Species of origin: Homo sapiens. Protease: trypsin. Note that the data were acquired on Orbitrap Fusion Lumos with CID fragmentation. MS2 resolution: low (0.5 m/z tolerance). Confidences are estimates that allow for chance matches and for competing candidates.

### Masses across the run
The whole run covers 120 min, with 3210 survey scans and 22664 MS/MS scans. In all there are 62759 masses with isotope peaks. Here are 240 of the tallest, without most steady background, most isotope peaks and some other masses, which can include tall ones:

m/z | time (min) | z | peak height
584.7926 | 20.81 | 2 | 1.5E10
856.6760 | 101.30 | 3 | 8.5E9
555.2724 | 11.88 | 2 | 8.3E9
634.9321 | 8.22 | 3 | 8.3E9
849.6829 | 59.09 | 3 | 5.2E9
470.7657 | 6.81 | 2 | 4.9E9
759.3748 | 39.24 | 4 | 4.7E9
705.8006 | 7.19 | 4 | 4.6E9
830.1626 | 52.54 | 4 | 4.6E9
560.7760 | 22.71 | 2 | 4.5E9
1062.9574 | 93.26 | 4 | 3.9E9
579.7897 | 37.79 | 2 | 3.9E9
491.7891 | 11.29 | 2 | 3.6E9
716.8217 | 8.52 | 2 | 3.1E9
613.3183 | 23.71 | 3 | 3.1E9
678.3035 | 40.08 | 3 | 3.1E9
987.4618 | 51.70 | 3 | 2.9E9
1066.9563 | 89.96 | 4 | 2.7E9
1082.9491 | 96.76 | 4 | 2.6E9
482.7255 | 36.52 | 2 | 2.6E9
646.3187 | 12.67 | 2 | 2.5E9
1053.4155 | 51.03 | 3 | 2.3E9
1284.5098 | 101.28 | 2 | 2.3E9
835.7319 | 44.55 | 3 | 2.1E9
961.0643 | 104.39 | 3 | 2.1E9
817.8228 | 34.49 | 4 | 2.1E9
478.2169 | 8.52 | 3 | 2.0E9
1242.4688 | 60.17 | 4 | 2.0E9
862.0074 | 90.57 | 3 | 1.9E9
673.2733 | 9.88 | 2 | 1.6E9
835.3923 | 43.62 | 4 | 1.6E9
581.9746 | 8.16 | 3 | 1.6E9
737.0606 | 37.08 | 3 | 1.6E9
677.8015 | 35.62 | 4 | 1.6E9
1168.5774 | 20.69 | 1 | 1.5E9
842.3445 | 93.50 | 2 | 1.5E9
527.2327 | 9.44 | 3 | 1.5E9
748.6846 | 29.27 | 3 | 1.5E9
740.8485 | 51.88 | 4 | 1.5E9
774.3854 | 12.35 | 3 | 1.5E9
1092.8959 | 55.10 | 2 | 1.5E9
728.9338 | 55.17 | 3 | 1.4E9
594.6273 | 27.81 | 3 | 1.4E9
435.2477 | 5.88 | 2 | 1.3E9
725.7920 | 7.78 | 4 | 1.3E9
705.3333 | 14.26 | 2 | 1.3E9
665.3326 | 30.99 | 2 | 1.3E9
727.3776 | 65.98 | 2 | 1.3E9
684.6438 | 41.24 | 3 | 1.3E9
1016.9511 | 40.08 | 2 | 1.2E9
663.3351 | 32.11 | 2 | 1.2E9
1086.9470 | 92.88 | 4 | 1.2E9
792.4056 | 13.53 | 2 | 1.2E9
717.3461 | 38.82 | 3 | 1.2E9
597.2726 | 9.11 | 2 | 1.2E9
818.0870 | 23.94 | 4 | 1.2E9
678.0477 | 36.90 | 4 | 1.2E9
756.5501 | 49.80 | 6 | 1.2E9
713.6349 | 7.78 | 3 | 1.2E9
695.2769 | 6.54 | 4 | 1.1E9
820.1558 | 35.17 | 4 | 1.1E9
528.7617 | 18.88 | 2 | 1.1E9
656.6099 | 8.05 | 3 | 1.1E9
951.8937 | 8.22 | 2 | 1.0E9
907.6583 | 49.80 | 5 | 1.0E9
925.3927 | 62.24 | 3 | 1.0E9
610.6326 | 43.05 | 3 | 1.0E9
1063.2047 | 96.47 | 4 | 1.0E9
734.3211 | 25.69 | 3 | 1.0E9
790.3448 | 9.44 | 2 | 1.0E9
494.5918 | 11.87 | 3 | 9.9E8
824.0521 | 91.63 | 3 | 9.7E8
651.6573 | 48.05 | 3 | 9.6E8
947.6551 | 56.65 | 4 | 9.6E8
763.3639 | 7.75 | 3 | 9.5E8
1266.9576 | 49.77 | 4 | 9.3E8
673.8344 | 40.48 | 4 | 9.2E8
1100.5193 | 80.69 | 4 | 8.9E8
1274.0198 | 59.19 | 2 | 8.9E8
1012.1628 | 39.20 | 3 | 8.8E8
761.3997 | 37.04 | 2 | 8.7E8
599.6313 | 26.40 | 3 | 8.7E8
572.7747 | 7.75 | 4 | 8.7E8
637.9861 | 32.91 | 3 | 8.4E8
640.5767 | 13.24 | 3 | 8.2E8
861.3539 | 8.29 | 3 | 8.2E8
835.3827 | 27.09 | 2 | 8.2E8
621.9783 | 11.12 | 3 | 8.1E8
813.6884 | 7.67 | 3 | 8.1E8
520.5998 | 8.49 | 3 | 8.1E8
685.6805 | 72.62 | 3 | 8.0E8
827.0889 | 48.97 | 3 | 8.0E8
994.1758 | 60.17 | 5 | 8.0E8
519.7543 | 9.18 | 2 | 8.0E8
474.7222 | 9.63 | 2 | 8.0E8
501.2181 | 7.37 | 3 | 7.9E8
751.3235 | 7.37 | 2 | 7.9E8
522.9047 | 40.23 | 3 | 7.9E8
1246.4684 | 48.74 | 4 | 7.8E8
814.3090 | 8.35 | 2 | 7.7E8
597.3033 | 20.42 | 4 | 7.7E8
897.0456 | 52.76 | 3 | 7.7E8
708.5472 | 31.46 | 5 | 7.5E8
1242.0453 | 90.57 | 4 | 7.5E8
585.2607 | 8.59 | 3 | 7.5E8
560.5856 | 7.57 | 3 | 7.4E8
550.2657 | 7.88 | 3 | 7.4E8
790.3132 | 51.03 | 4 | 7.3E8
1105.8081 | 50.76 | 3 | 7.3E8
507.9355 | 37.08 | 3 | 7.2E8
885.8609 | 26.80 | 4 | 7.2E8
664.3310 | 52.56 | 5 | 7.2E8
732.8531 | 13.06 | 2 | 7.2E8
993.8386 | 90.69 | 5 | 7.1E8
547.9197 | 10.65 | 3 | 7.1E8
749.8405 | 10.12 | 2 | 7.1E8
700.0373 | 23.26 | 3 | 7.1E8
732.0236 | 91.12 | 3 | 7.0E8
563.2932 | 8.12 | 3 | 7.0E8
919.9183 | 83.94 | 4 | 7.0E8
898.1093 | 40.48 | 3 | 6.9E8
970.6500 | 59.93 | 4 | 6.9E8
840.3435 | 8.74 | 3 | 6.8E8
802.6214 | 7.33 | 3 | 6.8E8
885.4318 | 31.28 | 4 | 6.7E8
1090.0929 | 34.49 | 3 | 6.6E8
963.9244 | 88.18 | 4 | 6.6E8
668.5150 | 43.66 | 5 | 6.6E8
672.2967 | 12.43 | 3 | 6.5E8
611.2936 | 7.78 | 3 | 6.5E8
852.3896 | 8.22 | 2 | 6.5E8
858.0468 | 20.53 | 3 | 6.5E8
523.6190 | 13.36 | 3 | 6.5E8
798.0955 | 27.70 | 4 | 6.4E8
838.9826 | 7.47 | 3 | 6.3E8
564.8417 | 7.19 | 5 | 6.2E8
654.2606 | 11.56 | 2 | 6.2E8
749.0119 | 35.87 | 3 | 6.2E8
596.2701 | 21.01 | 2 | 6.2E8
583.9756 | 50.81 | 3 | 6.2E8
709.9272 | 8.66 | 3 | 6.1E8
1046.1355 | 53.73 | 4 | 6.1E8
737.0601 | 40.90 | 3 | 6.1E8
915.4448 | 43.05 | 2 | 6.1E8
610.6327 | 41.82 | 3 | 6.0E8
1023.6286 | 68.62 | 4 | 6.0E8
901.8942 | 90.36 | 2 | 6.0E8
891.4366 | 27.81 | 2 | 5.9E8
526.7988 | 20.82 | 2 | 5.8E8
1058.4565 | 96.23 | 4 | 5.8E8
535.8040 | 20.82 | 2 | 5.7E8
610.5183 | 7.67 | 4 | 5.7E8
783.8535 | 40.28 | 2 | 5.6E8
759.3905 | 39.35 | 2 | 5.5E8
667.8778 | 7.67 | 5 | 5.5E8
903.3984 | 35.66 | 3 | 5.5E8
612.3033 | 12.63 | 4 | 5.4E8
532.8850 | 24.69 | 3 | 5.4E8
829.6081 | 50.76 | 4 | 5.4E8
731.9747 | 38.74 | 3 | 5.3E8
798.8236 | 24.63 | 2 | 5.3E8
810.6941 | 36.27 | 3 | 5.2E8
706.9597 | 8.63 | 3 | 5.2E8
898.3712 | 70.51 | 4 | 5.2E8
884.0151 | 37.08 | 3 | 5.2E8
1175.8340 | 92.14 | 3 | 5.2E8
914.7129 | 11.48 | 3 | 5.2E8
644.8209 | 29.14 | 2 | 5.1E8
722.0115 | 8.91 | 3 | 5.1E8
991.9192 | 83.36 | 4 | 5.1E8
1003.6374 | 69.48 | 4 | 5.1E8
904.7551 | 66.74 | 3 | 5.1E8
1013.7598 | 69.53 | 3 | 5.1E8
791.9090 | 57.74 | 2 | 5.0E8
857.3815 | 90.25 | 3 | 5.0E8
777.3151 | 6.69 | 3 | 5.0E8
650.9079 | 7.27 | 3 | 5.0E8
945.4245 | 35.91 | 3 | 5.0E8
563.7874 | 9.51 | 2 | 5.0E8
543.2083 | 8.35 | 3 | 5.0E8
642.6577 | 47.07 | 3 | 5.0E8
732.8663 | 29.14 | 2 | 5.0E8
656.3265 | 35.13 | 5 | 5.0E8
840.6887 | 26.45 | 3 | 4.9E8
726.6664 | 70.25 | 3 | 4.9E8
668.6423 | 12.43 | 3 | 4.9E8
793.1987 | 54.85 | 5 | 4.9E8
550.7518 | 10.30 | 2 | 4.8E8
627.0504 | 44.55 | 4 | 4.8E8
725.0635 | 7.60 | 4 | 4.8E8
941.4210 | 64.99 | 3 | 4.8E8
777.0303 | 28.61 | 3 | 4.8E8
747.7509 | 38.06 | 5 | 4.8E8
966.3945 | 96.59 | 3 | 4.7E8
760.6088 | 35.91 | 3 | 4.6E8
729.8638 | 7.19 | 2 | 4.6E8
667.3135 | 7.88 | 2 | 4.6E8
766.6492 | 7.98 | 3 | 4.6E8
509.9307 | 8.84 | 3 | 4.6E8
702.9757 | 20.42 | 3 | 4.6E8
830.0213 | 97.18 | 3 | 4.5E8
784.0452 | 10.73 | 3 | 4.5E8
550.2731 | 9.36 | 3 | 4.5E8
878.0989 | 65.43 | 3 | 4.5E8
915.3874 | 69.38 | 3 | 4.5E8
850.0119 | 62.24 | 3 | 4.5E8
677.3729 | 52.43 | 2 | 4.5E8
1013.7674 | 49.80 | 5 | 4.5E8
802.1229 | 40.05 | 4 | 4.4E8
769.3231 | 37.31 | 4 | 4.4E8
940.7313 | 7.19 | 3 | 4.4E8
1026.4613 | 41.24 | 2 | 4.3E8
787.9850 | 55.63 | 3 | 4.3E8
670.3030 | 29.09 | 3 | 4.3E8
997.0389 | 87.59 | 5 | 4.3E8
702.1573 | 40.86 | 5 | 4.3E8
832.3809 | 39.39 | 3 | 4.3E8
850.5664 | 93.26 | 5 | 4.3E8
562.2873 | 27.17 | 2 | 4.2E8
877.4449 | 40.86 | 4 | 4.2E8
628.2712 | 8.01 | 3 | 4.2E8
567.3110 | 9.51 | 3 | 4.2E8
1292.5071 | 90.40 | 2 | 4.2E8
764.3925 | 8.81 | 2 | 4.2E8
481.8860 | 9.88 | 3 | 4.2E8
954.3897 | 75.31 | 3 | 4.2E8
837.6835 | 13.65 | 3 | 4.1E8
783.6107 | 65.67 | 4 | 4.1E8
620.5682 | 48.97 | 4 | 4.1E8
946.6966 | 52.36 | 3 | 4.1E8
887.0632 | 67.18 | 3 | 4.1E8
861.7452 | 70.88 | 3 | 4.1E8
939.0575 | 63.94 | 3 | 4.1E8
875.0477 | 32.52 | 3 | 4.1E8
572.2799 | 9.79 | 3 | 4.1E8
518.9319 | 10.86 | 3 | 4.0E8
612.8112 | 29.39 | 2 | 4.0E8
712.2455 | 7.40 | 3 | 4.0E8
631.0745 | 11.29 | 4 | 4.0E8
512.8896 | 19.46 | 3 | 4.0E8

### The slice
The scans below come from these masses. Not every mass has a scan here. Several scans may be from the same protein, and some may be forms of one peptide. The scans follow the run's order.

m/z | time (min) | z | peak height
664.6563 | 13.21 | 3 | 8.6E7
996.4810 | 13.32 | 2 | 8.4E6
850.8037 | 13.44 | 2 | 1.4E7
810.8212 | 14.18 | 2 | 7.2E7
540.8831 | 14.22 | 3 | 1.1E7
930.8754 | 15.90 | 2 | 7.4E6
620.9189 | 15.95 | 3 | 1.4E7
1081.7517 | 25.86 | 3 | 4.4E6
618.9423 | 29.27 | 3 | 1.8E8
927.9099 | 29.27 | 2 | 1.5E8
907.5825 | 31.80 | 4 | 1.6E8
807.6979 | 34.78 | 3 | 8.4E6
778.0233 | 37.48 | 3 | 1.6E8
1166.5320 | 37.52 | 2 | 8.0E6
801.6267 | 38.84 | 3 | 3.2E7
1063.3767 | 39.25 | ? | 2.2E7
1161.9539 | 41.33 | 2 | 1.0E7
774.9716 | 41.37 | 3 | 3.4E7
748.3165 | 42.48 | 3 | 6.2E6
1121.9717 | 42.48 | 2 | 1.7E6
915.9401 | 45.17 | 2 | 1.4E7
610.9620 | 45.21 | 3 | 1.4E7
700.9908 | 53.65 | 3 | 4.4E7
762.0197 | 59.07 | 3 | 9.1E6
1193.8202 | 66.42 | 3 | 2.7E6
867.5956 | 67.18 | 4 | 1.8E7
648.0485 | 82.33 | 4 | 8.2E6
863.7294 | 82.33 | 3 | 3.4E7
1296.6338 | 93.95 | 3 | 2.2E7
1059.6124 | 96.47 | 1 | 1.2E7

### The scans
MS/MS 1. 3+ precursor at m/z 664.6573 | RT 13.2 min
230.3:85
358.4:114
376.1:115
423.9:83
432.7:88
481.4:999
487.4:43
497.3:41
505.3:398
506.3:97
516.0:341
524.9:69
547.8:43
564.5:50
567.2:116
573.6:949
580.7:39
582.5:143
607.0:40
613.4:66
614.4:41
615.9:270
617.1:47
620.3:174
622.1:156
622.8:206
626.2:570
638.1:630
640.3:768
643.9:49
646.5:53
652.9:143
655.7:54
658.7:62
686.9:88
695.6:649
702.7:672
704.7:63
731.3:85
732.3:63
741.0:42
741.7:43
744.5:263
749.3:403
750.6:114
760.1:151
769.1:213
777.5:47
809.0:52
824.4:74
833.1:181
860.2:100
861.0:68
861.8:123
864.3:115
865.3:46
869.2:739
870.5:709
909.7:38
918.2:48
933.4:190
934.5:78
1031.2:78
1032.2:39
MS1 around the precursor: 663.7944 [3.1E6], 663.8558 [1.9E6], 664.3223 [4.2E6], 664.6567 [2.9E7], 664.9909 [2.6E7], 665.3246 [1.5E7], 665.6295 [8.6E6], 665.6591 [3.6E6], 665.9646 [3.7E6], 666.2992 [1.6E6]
Fragment matches: 376.1 (y1), 505.3 (y2), 620.3 (y3), 749.3 (y4), 864.3 (y5), 432.7 (y5++), 1031.2 (y6), 481.4 (b4++), 622.1 (b6++), 686.9 (b7++), 744.5 (b8++), 487.4 (y2-H2O), 731.3 (y4-H2O), 524.9 (y7-H3PO4++), 769.1 (y9-H3PO4++), 638.1 (b7-H3PO4++), 695.6 (b8-H3PO4++), 760.1 (b9-H3PO4++), 423.9 (b3++ or y5-H2O++), 516.0 (b5-H3PO4++ or y6++), 573.6 (y7++ or b6-H3PO4++), 506.3 (y2 13C), 865.3 (y5 13C), 1032.2 (y6 13C)
Top hit: [+229.1629]-QK[+229.1629]MDS[+79.9663]DEDEK[+229.1629] [99%]
Protein: Protein IWS1 homolog (IWS1, Q96ST2)

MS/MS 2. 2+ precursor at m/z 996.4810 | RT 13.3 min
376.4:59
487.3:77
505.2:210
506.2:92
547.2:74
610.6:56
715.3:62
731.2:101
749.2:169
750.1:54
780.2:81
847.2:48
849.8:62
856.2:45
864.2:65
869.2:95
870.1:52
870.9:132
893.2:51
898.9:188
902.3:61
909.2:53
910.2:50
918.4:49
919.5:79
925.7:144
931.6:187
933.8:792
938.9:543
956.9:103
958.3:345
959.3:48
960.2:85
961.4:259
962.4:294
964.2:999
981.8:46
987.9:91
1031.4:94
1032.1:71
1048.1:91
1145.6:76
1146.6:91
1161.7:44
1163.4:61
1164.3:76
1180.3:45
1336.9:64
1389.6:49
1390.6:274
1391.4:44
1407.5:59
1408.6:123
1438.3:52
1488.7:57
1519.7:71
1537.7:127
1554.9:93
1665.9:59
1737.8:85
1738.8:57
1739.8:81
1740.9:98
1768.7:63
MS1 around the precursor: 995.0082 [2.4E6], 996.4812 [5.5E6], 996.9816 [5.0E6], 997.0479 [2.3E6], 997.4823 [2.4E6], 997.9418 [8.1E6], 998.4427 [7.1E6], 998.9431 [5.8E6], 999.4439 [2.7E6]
The same neutral mass as scan 1, at another charge and at about the same time. Recurring here: scan 1's y1, y2, y4, y5 and y6.
Fragment matches: 376.4 (y1), 505.2 (y2), 749.2 (y4), 864.2 (y5), 1031.4 (y6), 1146.6 (y7), 715.3 (b2), 961.4 (b4), 487.3 (y2-H2O), 731.2 (y4-H2O), 847.2 (y5-NH3), 1145.6 (b6-H3PO4), 1389.6 (b8-H3PO4), 506.2 (y2 13C), 750.1 (y4 13C)
Top hit: [+229.1629]-QK[+229.1629]MDS[+79.9663]DEDEK[+229.1629] [99%]
Protein: Protein IWS1 homolog (IWS1, Q96ST2)

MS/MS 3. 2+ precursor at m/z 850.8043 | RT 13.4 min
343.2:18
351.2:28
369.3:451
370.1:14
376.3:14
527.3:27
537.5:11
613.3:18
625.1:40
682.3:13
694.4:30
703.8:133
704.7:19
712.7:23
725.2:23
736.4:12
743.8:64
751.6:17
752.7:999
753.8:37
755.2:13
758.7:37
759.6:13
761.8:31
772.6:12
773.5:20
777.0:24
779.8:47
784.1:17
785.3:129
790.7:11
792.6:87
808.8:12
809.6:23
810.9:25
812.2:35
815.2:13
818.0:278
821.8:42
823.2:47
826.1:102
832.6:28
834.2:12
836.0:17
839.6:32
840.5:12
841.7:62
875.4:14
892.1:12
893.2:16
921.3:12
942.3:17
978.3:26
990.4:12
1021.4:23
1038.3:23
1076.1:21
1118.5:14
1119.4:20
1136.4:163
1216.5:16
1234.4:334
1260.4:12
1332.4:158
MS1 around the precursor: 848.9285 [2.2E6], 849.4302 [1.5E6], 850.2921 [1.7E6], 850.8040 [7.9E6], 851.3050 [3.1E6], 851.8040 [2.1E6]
Fragment matches: 369.3 (y3), 625.1 (b3), 792.6 (b4), 1332.4 (b8), 351.2 (y3-H2O), 682.3 (y6-H3PO4), 978.3 (y8-H3PO4), 1260.4 (y10-H3PO4), 527.3 (b3-H3PO4), 694.4 (b4-H3PO4), 823.2 (b5-H3PO4), 990.4 (b6-H3PO4), 1119.4 (b7-H3PO4), 1234.4 (b8-H3PO4), 370.1 (y3 13C)
Top hit: [+229.1629]-IS[+79.9663]DS[+79.9663]ES[+79.9663]EDPPR [98%]
Protein: Protein IWS1 homolog (IWS1, Q96ST2)

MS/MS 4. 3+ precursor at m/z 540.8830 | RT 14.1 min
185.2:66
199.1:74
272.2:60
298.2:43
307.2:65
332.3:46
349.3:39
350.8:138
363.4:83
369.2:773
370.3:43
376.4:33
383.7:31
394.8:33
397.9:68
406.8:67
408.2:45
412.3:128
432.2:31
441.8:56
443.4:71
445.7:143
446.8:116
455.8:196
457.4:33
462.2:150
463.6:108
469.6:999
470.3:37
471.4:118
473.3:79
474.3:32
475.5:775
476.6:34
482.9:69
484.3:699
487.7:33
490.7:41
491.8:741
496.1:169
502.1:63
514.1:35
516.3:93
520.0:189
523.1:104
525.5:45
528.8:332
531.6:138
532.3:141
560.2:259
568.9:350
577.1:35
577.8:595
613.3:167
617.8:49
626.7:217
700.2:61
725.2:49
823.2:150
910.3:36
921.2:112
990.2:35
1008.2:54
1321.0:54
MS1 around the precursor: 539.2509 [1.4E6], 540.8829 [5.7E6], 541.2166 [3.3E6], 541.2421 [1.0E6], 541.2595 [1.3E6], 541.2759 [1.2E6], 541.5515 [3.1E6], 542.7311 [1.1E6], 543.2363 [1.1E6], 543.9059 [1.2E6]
Fragment matches: 272.2 (y2), 369.2 (y3), 185.2 (y3++), 484.3 (y4), 613.3 (y5), 307.2 (y5++), 700.2 (y6), 350.8 (y6++), 921.2 (b5), 1008.2 (b6), 568.9 (b7++), 298.2 (y5-H2O++), 910.3 (b6-H3PO4), 455.8 (b6-H3PO4++), 560.2 (b7-H2O++), 577.8 (b8-H3PO4++), 617.8 (b8-H2O++), 412.3 (b2-H3PO4 or b5-H3PO4++), 496.1 (b6-H2O++ or b6-NH3++), 626.7 (b8++ or b9-H3PO4++), 370.3 (y3 13C)
Top hit: [+229.1629]-IS[+79.9663]DS[+79.9663]ESEDPPR [95%]
Protein: Protein IWS1 homolog (IWS1, Q96ST2)

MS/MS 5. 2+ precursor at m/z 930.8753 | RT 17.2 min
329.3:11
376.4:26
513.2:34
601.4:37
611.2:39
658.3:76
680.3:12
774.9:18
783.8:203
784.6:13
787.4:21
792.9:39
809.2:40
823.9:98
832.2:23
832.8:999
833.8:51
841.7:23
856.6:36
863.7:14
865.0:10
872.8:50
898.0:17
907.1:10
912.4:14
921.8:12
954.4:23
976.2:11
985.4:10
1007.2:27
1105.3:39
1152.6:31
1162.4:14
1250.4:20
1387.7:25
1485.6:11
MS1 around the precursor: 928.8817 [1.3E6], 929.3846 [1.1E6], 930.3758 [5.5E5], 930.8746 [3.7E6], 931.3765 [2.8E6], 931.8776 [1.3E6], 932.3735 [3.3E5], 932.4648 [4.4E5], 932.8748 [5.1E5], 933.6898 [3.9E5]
Fragment matches: 376.4 (y1), 601.4 (y3), 658.3 (y4), 787.4 (y5), 954.4 (y6), 1250.4 (y8), 611.2 (b3), 856.6 (y6-H3PO4), 985.4 (y7-H3PO4), 1152.6 (y8-H3PO4), 513.2 (b3-H3PO4), 680.3 (b4-H3PO4), 809.2 (b5-H3PO4), 976.2 (b6-H3PO4), 1105.3 (b7-H3PO4), 1162.4 (b8-H3PO4)
Top hit: [+229.1629]-VS[+79.9663]DS[+79.9663]ES[+79.9663]EGPQK[+229.1629] [98%]
Protein: Protein IWS1 homolog (IWS1, Q96ST2)

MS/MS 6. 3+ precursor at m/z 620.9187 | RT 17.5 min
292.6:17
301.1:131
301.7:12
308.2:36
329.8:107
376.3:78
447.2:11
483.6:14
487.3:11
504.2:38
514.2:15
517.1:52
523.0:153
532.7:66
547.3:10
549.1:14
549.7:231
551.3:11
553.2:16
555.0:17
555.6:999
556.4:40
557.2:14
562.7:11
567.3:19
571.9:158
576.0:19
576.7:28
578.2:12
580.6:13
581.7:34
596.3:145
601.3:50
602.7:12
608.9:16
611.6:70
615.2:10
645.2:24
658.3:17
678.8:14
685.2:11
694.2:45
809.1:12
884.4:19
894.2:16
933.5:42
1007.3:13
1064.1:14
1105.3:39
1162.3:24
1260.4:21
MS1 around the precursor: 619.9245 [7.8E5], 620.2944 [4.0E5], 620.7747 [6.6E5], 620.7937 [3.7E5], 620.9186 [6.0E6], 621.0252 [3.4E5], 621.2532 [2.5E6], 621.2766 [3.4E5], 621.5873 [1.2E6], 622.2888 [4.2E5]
Fragment matches: 376.3 (y1), 504.2 (y2), 601.3 (y3), 329.8 (y4++), 1260.4 (b8), 576.7 (y8-H3PO4++), 1105.3 (b7-H3PO4), 1162.3 (b8-H3PO4), 581.7 (b8-H3PO4++), 694.2 (b10-H3PO4++), 301.1 (y3++ or a1)
Top hit: [+229.1629]-VS[+79.9663]DS[+79.9663]ES[+79.9663]EGPQK[+229.1629] [95%]
Protein: Protein IWS1 homolog (IWS1, Q96ST2)

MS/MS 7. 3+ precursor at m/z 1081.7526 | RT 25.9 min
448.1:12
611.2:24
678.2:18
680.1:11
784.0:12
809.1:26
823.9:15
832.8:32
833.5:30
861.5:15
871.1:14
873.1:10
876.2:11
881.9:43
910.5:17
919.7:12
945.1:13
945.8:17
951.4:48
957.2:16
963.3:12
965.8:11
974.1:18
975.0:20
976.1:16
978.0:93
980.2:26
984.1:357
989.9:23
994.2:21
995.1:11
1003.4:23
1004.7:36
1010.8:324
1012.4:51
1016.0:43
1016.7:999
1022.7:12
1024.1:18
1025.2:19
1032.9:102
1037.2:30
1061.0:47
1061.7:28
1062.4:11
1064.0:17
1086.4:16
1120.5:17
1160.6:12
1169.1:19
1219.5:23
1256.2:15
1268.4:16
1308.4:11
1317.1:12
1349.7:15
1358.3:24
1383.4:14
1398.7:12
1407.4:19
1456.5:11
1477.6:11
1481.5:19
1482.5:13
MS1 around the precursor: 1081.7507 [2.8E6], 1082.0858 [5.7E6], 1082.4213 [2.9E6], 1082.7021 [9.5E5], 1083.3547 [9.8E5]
Fragment matches: 984.1 (y15++), 1032.9 (y16++), 1061.0 (y17++), 611.2 (b3), 994.2 (b6), 881.9 (b11++), 975.0 (y15-H2O++), 1012.4 (y17-H3PO4++), 809.1 (b5-H3PO4), 832.8 (b11-H3PO4++), 995.1 (b6 13C)
Top hit: [+229.1629]-VS[+79.9663]DS[+79.9663]ESEGPQK[+229.1629]GPAS[+79.9663]DS[+79.9663]ETEDASR [70%]; else [+229.1629]-VS[+79.9663]DS[+79.9663]ESEGPQK[+229.1629]GPAS[+79.9663]DSET[+79.9663]EDASR [10%]; else [+229.1629]-VS[+79.9663]DSES[+79.9663]EGPQK[+229.1629]GPAS[+79.9663]DS[+79.9663]ETEDASR [10%]
Protein: Protein IWS1 homolog (IWS1, Q96ST2)

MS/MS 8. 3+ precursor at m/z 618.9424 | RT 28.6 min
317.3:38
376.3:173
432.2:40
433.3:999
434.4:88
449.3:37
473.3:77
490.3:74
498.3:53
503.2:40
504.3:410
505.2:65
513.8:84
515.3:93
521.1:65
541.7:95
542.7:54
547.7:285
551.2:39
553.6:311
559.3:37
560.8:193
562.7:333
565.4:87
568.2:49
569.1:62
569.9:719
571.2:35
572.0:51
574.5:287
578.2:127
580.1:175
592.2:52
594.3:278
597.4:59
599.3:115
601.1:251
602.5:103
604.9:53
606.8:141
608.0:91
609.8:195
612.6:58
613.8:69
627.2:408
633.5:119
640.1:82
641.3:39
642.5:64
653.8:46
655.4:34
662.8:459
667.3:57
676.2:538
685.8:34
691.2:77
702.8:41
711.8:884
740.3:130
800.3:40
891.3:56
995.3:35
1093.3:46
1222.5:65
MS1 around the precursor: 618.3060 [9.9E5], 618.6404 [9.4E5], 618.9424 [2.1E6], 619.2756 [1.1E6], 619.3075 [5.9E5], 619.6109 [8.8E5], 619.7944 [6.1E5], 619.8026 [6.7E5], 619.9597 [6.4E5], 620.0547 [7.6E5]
Fragment matches: 376.3 (y1), 433.3 (y2), 504.3 (y3), 633.5 (y4), 317.3 (y4++), 891.3 (y6), 515.3 (b3), 1093.3 (b7), 547.7 (b7++), 1222.5 (b8), 676.2 (b9++), 711.8 (b10++), 740.3 (b11++), 578.2 (y8-H2O++), 562.7 (b8-H3PO4++), 627.2 (b9-H3PO4++), 667.3 (b9-H2O++), 662.8 (b10-H3PO4++), 702.8 (b10-H2O++), 434.4 (y2 13C), 505.2 (y3 13C)
Top hit: [+229.1629]-TIAS[+79.9663]DS[+79.9663]EEEAGK[+229.1629] [90%]; else [+229.1629]-T[+79.9663]IASDS[+79.9663]EEEAGK[+229.1629] [5%]
Protein: Protein IWS1 homolog (IWS1, Q96ST2)

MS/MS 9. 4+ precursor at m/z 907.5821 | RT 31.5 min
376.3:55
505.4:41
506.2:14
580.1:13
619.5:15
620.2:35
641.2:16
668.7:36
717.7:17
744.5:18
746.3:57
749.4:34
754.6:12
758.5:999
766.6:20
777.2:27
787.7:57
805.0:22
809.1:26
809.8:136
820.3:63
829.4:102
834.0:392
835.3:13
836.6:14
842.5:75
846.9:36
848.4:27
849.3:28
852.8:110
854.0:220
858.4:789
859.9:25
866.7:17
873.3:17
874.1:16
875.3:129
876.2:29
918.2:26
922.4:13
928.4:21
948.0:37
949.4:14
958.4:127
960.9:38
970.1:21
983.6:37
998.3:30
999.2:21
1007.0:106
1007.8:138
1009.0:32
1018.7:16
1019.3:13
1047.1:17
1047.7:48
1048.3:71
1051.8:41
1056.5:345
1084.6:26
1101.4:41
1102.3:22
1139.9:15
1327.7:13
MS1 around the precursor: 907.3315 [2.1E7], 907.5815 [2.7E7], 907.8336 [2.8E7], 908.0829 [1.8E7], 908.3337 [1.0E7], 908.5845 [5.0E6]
Fragment matches: nothing assigned
Top hit: unidentified

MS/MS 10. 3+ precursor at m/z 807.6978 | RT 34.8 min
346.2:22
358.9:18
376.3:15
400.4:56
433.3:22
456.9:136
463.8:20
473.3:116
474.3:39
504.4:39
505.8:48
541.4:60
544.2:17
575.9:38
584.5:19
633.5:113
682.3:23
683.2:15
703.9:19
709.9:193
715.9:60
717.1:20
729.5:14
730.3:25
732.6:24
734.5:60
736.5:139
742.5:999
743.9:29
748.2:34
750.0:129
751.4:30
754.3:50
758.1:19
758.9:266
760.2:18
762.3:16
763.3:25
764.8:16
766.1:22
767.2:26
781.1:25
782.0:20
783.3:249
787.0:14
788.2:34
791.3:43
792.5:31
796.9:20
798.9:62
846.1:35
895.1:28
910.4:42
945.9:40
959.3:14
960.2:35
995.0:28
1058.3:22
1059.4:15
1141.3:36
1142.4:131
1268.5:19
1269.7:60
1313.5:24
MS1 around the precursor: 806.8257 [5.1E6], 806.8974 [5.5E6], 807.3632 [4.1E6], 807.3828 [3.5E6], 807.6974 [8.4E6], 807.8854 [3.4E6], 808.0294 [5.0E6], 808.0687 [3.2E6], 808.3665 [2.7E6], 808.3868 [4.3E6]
Against scan 8, this peptide measures about 566.27 Da heavier. The peaks in common include that scan's y2 and y3. Shifted by that mass, divided by the ion's charge: that scan's b10++ to 995.0 (b12++ here).
Fragment matches: 433.3 (y2), 504.4 (y3), 505.8 (b4++), 541.4 (b5++), 766.1 (b8++), 895.1 (b10++), 995.0 (b12++), 1313.5 (y10-H3PO4), 400.4 (b3-H3PO4++), 456.9 (b4-H3PO4++), 575.9 (b6-H3PO4++), 846.1 (b10-H3PO4++), 910.4 (b11-H3PO4++), 945.9 (b12-H3PO4++), 633.5 (y4 or b7-H3PO4++)
Top hit: [+229.1629]-EK[+229.1629]T[+79.9663]IAS[+79.9663]DS[+79.9663]EEEAGK[+229.1629] [95%]
Protein: Protein IWS1 homolog (IWS1, Q96ST2)

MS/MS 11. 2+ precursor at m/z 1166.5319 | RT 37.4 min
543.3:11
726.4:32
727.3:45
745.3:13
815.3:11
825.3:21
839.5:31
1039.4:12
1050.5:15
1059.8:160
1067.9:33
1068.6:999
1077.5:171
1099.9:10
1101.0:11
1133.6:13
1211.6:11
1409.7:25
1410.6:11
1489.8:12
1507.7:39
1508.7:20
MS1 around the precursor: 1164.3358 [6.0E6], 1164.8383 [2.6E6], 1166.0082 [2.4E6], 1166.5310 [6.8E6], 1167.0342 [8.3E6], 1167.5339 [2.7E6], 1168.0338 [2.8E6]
Fragment matches: 726.4 (y4), 839.5 (y5), 1507.7 (y10), 543.3 (b3), 825.3 (b5), 1409.7 (y10-H3PO4), 727.3 (b5-H3PO4), 1410.6 (y10-H3PO4 13C)
Top hit: [+229.1629]-NQAS[+79.9663]DS[+79.9663]ENEELPK[+229.1629]PR [90%]
Protein: Protein IWS1 homolog (IWS1, Q96ST2)

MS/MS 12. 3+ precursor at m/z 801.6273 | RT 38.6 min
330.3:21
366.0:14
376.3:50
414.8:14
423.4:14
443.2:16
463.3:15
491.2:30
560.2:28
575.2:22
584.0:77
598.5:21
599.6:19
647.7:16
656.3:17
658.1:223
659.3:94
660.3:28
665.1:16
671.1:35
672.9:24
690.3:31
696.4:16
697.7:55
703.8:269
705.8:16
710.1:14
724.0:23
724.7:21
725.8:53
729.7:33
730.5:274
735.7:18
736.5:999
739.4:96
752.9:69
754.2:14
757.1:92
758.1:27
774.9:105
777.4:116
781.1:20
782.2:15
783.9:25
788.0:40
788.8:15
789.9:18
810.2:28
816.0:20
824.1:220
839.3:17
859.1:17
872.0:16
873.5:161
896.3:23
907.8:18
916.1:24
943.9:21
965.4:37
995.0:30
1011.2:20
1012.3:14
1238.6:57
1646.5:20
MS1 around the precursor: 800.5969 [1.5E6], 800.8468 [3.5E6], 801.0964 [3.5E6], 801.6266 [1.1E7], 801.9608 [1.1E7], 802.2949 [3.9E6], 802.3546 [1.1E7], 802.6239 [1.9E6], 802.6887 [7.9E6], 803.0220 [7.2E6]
Fragment matches: 376.3 (y1), 491.2 (y2), 658.1 (y3), 757.1 (y4), 896.3 (b6), 788.0 (b11++), 1646.5 (b12), 873.5 (b13++), 560.2 (y3-H3PO4), 330.3 (y4-H3PO4++), 810.2 (y5-H2O), 739.4 (b11-H3PO4++), 774.9 (b12-H3PO4++), 965.4 (b15-H3PO4++), 730.5 (y5-H3PO4 or b10++), 824.1 (b12++ or b13-H3PO4++), 758.1 (y4 13C)
Top hit: [+229.1629]-VVS[+79.9663]DADDS[+79.9663]DS[+79.9663]DAVS[+79.9663]DK[+229.1629] [90%]
Protein: Protein IWS1 homolog (IWS1, Q96ST2)

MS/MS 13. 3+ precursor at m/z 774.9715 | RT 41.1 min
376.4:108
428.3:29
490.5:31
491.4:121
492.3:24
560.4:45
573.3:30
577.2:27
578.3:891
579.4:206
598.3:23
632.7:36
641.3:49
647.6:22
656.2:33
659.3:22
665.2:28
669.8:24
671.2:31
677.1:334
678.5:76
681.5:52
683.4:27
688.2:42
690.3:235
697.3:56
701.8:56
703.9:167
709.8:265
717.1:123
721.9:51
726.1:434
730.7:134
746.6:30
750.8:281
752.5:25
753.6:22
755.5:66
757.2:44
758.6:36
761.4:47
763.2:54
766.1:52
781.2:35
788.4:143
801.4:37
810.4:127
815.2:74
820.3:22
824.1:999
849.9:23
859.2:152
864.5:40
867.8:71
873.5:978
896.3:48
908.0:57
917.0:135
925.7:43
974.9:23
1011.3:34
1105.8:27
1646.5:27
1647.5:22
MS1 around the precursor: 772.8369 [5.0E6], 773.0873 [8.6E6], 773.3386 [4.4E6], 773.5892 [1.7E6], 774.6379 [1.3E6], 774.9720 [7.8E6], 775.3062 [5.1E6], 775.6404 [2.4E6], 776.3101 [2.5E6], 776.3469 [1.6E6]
Relative to scan 12, the neutral mass is about 79.97 Da lighter. The peaks in common include that scan's b6, b11++, b12, b13++, y1 and y2. Shifted by that mass: scan 12's y3 to 578.3, y4 to 677.1.
Fragment matches: 376.4 (y1), 491.4 (y2), 578.3 (y3), 677.1 (y4), 573.3 (y8++), 428.3 (b2), 781.2 (b5), 896.3 (b6), 1011.3 (b7), 730.7 (b10++), 788.4 (b11++), 1646.5 (b12), 824.1 (b12++), 873.5 (b13++), 917.0 (b14++), 560.4 (y3-H2O), 659.3 (y4-H2O), 665.2 (y10-H3PO4++), 758.6 (y12-H3PO4++), 683.4 (b5-H3PO4), 598.3 (b9-H3PO4++), 867.8 (b14-H3PO4++), 492.3 (y2 13C), 579.4 (y3 13C)
Top hit: [+229.1629]-VVS[+79.9663]DADDS[+79.9663]DS[+79.9663]DAVSDK[+229.1629] [95%]
Protein: Protein IWS1 homolog (IWS1, Q96ST2)

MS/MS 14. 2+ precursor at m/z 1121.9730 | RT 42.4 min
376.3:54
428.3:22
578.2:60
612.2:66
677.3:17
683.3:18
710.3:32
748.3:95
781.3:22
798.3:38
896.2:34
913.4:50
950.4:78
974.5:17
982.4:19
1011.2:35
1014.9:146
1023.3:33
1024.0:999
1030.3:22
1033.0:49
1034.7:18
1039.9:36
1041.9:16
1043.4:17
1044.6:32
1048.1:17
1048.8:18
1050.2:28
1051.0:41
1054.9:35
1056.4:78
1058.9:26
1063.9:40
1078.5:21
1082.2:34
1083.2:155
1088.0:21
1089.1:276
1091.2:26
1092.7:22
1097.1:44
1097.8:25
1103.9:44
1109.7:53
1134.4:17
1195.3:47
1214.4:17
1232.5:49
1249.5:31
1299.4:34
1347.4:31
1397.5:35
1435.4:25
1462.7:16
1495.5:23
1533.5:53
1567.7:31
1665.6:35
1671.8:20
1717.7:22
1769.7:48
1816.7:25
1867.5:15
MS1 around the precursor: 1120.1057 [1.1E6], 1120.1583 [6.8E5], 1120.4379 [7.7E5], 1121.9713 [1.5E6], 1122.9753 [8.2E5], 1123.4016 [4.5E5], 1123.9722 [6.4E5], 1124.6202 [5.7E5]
Compared with scan 13, the neutral mass is about 79.96 Da lighter. Shared peaks include that scan's b2, b5, b6, b7, y1, y3 and y4.
Fragment matches: 376.3 (y1), 578.2 (y3), 677.3 (y4), 748.3 (y5), 950.4 (y7), 1232.5 (y9), 1347.4 (y10), 1533.5 (y12), 428.3 (b2), 710.3 (b4), 781.3 (b5), 896.2 (b6), 1011.2 (b7), 1495.5 (b11), 1665.6 (b13), 1134.4 (y9-H3PO4), 1214.4 (y9-H2O), 1249.5 (y10-H3PO4), 1435.4 (y12-H3PO4), 1717.7 (y14-H3PO4), 1816.7 (y15-H3PO4), 612.2 (b4-H3PO4), 683.3 (b5-H3PO4), 798.3 (b6-H3PO4), 913.4 (b7-H3PO4), 1195.3 (b9-H3PO4), 1397.5 (b11-H3PO4), 1567.7 (b13-H3PO4), 1769.7 (b15-H3PO4)
Top hit: [+229.1629]-VVS[+79.9663]DADDS[+79.9663]DSDAVSDK[+229.1629] [90%]; else [+229.1629]-VVS[+79.9663]DADDSDS[+79.9663]DAVSDK[+229.1629] [5%]
Protein: Protein IWS1 homolog (IWS1, Q96ST2)

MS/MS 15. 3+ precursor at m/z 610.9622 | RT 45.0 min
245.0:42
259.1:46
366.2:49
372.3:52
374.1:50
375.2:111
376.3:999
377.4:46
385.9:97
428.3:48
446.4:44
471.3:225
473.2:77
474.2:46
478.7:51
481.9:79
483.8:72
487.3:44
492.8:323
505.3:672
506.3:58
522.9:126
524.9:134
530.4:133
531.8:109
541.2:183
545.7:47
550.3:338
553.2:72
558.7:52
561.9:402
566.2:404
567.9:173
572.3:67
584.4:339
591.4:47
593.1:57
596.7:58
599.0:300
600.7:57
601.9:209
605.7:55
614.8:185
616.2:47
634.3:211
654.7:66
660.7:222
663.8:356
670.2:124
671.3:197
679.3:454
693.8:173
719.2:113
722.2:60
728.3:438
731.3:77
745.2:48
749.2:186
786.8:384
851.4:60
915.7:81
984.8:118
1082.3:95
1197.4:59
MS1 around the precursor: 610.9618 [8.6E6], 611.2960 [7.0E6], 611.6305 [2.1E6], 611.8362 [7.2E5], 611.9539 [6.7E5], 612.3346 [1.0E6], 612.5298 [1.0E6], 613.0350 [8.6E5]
Fragment matches: 376.3 (y1), 505.3 (y2), 634.3 (y3), 749.2 (y4), 375.2 (y4++), 372.3 (b2), 471.3 (b3), 584.4 (b4), 671.3 (b5), 1082.3 (b8), 1197.4 (b9), 599.0 (b9++), 663.8 (b10++), 728.3 (b11++), 487.3 (y2-H2O), 731.3 (y4-H2O), 531.8 (y7-H3PO4++), 428.3 (b7-H3PO4++), 492.8 (b8-H3PO4++), 550.3 (b9-H3PO4++), 614.8 (b10-H3PO4++), 654.7 (b10-H2O++), 679.3 (b11-H3PO4++), 719.2 (b11-H2O++), 377.4 (y1 13C), 506.3 (y2 13C)
Top hit: [+229.1629]-AAVLSDS[+79.9663]EDEEK[+229.1629] [95%]
Protein: Protein IWS1 homolog (IWS1, Q96ST2)

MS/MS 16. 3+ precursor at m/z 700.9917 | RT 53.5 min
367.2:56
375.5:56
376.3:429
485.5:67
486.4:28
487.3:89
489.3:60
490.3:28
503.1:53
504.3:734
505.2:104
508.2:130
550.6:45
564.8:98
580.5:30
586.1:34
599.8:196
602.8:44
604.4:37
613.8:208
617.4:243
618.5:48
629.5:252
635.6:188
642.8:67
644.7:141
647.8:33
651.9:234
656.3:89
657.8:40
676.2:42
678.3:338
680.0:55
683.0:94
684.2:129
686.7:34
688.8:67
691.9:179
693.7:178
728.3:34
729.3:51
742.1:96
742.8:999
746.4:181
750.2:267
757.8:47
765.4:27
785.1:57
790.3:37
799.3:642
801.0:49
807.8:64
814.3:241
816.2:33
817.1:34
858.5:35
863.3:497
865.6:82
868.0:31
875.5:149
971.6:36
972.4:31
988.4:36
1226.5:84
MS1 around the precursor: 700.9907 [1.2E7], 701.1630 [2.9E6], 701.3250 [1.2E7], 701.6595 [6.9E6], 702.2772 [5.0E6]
Fragment matches: 376.3 (y1), 504.3 (y2), 617.4 (y3), 746.4 (y4), 875.5 (y5), 642.8 (y8++), 868.0 (y12++), 367.2 (b1), 1226.5 (b8), 613.8 (b8++), 678.3 (b9++), 742.8 (b10++), 863.3 (b12++), 487.3 (y2-NH3), 858.5 (y5-NH3), 971.6 (y6-NH3), 684.2 (b4-H2O), 508.2 (b7-H3PO4++), 564.8 (b8-H3PO4++), 629.5 (b9-H3PO4++), 693.7 (b10-H3PO4++), 750.2 (b11-H3PO4++), 790.3 (b11-H2O++), 814.3 (b12-H3PO4++), 799.3 (b11++ or b5-H2O), 505.2 (y2 13C), 618.5 (y3 13C)
Top hit: [+229.1629]-HPAS[+79.9663]DS[+79.9663]EIEELQK[+229.1629] [99%]
Protein: Protein IWS1 homolog (IWS1, Q96ST2)

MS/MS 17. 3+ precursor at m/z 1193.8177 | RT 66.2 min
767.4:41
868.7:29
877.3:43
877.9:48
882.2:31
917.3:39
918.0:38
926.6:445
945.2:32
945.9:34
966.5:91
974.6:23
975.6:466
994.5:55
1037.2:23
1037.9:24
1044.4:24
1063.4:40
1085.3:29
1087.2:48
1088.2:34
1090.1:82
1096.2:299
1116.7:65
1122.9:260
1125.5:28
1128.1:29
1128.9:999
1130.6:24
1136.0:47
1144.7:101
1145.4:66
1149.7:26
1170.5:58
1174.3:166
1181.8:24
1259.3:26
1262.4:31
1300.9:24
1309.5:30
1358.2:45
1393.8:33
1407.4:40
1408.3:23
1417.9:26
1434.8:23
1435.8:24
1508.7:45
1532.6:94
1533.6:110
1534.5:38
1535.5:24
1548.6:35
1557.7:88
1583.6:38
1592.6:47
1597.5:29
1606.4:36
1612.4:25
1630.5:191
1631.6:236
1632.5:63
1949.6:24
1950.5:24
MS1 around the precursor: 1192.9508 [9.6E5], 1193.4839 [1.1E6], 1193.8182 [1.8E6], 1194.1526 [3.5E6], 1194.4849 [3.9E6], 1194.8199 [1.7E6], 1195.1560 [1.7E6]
Fragment matches: 1125.5 (y9), 1533.6 (y12), 1630.5 (y13), 994.5 (y14++), 1259.3 (y19++), 1063.4 (b7), 1592.6 (b12), 975.6 (b13++), 1144.7 (b16++), 1393.8 (b20++), 1358.2 (y21-H3PO4++), 926.6 (b13-H3PO4++), 966.5 (b13-H2O++), 1532.6 (y13-H3PO4 or b22-H2O++), 1534.5 (y12 13C), 1631.6 (y13 13C)
Top hit: [+229.1629]-S[+79.9663]PASDS[+79.9663]ETEDALK[+229.1629]PQIS[+79.9663]DSES[+79.9663]EEPPR [25%]; else [+229.1629]-S[+79.9663]PASDS[+79.9663]ETEDALK[+229.1629]PQISDS[+79.9663]ES[+79.9663]EEPPR [15%]; else [+229.1629]-SPAS[+79.9663]DS[+79.9663]ETEDALK[+229.1629]PQIS[+79.9663]DSES[+79.9663]EEPPR [10%]; else [+229.1629]-S[+79.9663]PASDS[+79.9663]ETEDALK[+229.1629]PQIS[+79.9663]DS[+79.9663]ESEEPPR [10%]
Protein: Protein IWS1 homolog (IWS1, Q96ST2), if the peptide is right

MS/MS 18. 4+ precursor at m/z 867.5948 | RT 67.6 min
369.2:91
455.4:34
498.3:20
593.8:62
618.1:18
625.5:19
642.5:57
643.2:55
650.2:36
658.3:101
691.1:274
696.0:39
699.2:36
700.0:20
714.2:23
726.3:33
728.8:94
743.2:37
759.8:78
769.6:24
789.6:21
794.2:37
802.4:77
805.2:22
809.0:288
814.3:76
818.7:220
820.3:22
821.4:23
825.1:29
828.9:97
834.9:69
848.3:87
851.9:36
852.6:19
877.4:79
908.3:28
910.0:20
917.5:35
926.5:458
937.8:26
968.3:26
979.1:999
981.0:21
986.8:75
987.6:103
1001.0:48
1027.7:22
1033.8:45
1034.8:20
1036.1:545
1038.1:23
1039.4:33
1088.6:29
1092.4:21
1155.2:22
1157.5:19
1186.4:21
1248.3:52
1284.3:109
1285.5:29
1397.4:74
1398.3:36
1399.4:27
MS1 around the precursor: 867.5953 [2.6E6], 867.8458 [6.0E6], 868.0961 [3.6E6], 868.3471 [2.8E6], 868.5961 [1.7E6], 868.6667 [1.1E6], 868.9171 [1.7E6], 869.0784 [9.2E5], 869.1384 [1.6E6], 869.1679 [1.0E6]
Fragment matches: 369.2 (y3), 498.3 (y4), 794.2 (y6), 809.0 (y13++), 987.6 (y14++), 1036.1 (y15++), 691.1 (y15+++), 1092.4 (y16++), 728.8 (y16+++), 643.2 (b3), 1155.2 (b7), 1284.3 (b8), 1397.4 (b9), 1088.6 (b14++), 759.8 (y13-H3PO4++), 1186.4 (b8-H3PO4), 877.4 (b11-H3PO4++), 1285.5 (b8 13C), 1398.3 (b9 13C)
Top hit: [+229.1629]-MS[+79.9663]DS[+79.9663]ESEELPK[+229.1629]PQVS[+79.9663]DSES[+79.9663]EEPPR [25%]; else [+229.1629]-MS[+79.9663]DSES[+79.9663]EELPK[+229.1629]PQVS[+79.9663]DSES[+79.9663]EEPPR [15%]; else [+229.1629]-MS[+79.9663]DS[+79.9663]ESEELPK[+229.1629]PQVSDS[+79.9663]ES[+79.9663]EEPPR [15%]; else [+229.1629]-MS[+79.9663]DS[+79.9663]ESEELPK[+229.1629]PQVS[+79.9663]DS[+79.9663]ESEEPPR [10%]
Protein: Protein IWS1 homolog (IWS1, Q96ST2), if the peptide is right

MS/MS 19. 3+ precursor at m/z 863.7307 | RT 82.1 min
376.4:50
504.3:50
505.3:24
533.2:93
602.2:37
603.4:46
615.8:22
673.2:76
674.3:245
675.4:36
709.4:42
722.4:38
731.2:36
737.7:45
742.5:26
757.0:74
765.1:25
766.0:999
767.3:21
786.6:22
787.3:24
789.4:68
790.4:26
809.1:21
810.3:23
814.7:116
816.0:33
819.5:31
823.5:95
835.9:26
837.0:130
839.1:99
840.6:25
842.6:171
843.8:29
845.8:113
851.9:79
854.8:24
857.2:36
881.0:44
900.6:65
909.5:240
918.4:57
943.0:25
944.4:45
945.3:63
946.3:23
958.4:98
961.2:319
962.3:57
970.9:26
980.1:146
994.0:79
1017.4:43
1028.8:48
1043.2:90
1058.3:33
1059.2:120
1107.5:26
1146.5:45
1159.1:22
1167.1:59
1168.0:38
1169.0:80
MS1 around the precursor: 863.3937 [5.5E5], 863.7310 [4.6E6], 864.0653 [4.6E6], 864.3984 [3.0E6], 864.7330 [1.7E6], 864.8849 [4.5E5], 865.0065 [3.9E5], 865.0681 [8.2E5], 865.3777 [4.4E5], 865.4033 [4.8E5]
Fragment matches: 376.4 (y1), 504.3 (y2), 603.4 (y3), 674.3 (y4), 789.4 (y5), 918.4 (y6), 1017.4 (y7), 1146.5 (y8), 709.4 (y10++), 766.0 (y11++), 823.5 (y12++), 881.0 (y13++), 533.2 (b3), 944.4 (b6), 1059.2 (b7), 722.4 (b10++), 958.4 (b14++), 1043.2 (b16++), 1107.5 (b17++), 814.7 (y12-H2O++), 980.1 (y15-H3PO4++), 602.2 (b4-H3PO4), 731.2 (b5-H3PO4), 961.2 (b7-H3PO4), 615.8 (b9-H3PO4++), 673.2 (b10-H3PO4++), 737.7 (b11-H3PO4++), 851.9 (b13-H3PO4++), 909.5 (b14-H3PO4++), 1058.3 (b17-H3PO4++), 675.4 (y4 13C), 790.4 (y5 13C), 962.3 (b7-H3PO4 13C)
Top hit: [+229.1629]-GMDS[+79.9663]EDDLRDEVEDAVQK[+229.1629] [99%]
Protein: OTU domain-containing protein 3 (OTUD3, Q5T2D3)

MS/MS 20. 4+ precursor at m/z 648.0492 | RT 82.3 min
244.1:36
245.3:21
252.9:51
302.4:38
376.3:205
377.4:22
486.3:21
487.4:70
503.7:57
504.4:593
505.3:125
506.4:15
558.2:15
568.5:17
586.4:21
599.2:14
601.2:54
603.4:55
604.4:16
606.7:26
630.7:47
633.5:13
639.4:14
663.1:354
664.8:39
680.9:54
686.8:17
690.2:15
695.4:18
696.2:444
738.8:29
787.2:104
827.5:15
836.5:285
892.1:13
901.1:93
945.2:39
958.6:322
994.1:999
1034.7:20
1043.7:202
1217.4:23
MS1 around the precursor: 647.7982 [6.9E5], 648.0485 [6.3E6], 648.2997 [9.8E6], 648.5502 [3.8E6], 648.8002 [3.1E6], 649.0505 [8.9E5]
The same neutral mass as scan 19, at another charge and at about the same time. Shared peaks include that scan's b14++, b16++, y1, y2 and y3.
Fragment matches: 376.3 (y1), 504.4 (y2), 252.9 (y2++), 603.4 (y3), 302.4 (y3++), 664.8 (b9++), 787.2 (b11++), 836.5 (b12++), 901.1 (b13++), 958.6 (b14++), 994.1 (b15++), 1043.7 (b16++), 486.3 (y2-H2O), 487.4 (y2-NH3), 586.4 (y3-NH3), 945.2 (b15-H3PO4++), 377.4 (y1 13C), 604.4 (y3 13C)
Top hit: [+229.1629]-GMDS[+79.9663]EDDLRDEVEDAVQK[+229.1629] [99%]
Protein: OTU domain-containing protein 3 (OTUD3, Q5T2D3)

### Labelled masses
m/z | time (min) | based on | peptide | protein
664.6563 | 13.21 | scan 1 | [+229.1629]-QK[+229.1629]MDS[+79.9663]DEDEK[+229.1629] | IWS1
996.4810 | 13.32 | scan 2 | [+229.1629]-QK[+229.1629]MDS[+79.9663]DEDEK[+229.1629] | IWS1
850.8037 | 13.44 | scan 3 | [+229.1629]-IS[+79.9663]DS[+79.9663]ES[+79.9663]EDPPR | IWS1
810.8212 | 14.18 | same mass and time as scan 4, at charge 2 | [+229.1629]-IS[+79.9663]DS[+79.9663]ESEDPPR | IWS1
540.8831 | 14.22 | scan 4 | [+229.1629]-IS[+79.9663]DS[+79.9663]ESEDPPR | IWS1
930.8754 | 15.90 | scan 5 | [+229.1629]-VS[+79.9663]DS[+79.9663]ES[+79.9663]EGPQK[+229.1629] | IWS1
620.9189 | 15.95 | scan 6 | [+229.1629]-VS[+79.9663]DS[+79.9663]ES[+79.9663]EGPQK[+229.1629] | IWS1
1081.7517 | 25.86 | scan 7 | [+229.1629]-VS[+79.9663]DS[+79.9663]ESEGPQK[+229.1629]GPAS[+79.9663]DS[+79.9663]ETEDASR (site uncertain) | IWS1
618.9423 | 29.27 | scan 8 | [+229.1629]-TIAS[+79.9663]DS[+79.9663]EEEAGK[+229.1629] (site uncertain) | IWS1
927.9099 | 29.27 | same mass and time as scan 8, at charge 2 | [+229.1629]-TIAS[+79.9663]DS[+79.9663]EEEAGK[+229.1629] (site uncertain) | IWS1
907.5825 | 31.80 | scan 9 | unlabelled | -
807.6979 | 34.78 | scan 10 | [+229.1629]-EK[+229.1629]T[+79.9663]IAS[+79.9663]DS[+79.9663]EEEAGK[+229.1629] | IWS1
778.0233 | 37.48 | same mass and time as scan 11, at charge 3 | [+229.1629]-NQAS[+79.9663]DS[+79.9663]ENEELPK[+229.1629]PR | IWS1
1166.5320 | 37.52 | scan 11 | [+229.1629]-NQAS[+79.9663]DS[+79.9663]ENEELPK[+229.1629]PR | IWS1
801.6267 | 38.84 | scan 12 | [+229.1629]-VVS[+79.9663]DADDS[+79.9663]DS[+79.9663]DAVS[+79.9663]DK[+229.1629] | IWS1
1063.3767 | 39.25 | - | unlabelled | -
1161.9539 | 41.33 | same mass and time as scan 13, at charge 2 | [+229.1629]-VVS[+79.9663]DADDS[+79.9663]DS[+79.9663]DAVSDK[+229.1629] | IWS1
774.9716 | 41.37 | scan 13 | [+229.1629]-VVS[+79.9663]DADDS[+79.9663]DS[+79.9663]DAVSDK[+229.1629] | IWS1
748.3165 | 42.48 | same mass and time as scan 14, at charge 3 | [+229.1629]-VVS[+79.9663]DADDS[+79.9663]DSDAVSDK[+229.1629] (site uncertain) | IWS1
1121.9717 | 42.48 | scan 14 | [+229.1629]-VVS[+79.9663]DADDS[+79.9663]DSDAVSDK[+229.1629] (site uncertain) | IWS1
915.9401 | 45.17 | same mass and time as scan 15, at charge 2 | [+229.1629]-AAVLSDS[+79.9663]EDEEK[+229.1629] | IWS1
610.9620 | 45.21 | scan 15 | [+229.1629]-AAVLSDS[+79.9663]EDEEK[+229.1629] | IWS1
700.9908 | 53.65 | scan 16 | [+229.1629]-HPAS[+79.9663]DS[+79.9663]EIEELQK[+229.1629] | IWS1
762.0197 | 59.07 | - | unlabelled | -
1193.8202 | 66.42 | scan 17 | [+229.1629]-S[+79.9663]PASDS[+79.9663]ETEDALK[+229.1629]PQIS[+79.9663]DSES[+79.9663]EEPPR (only a guess) | IWS1, if the peptide is right
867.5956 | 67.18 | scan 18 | [+229.1629]-MS[+79.9663]DS[+79.9663]ESEELPK[+229.1629]PQVS[+79.9663]DSES[+79.9663]EEPPR (only a guess) | IWS1, if the peptide is right
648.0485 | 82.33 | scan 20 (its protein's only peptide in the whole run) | [+229.1629]-GMDS[+79.9663]EDDLRDEVEDAVQK[+229.1629] | OTUD3 (rests on one peptide)
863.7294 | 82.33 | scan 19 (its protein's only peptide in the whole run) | [+229.1629]-GMDS[+79.9663]EDDLRDEVEDAVQK[+229.1629] | OTUD3 (rests on one peptide)
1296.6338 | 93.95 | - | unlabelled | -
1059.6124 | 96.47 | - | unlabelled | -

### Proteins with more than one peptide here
- Scans 1, 2, 3, 4, 5, 6, 7, 8, 10, 11, 12, 13, 14, 15 and 16: 10 peptides of Protein IWS1 homolog (IWS1, Q96ST2). These scans cover residues 154-166, 247-257, 284-322, 373-382, 394-405, 413-428 and 433-446 of its 819 residues. Scans 17 and 18 may belong here too.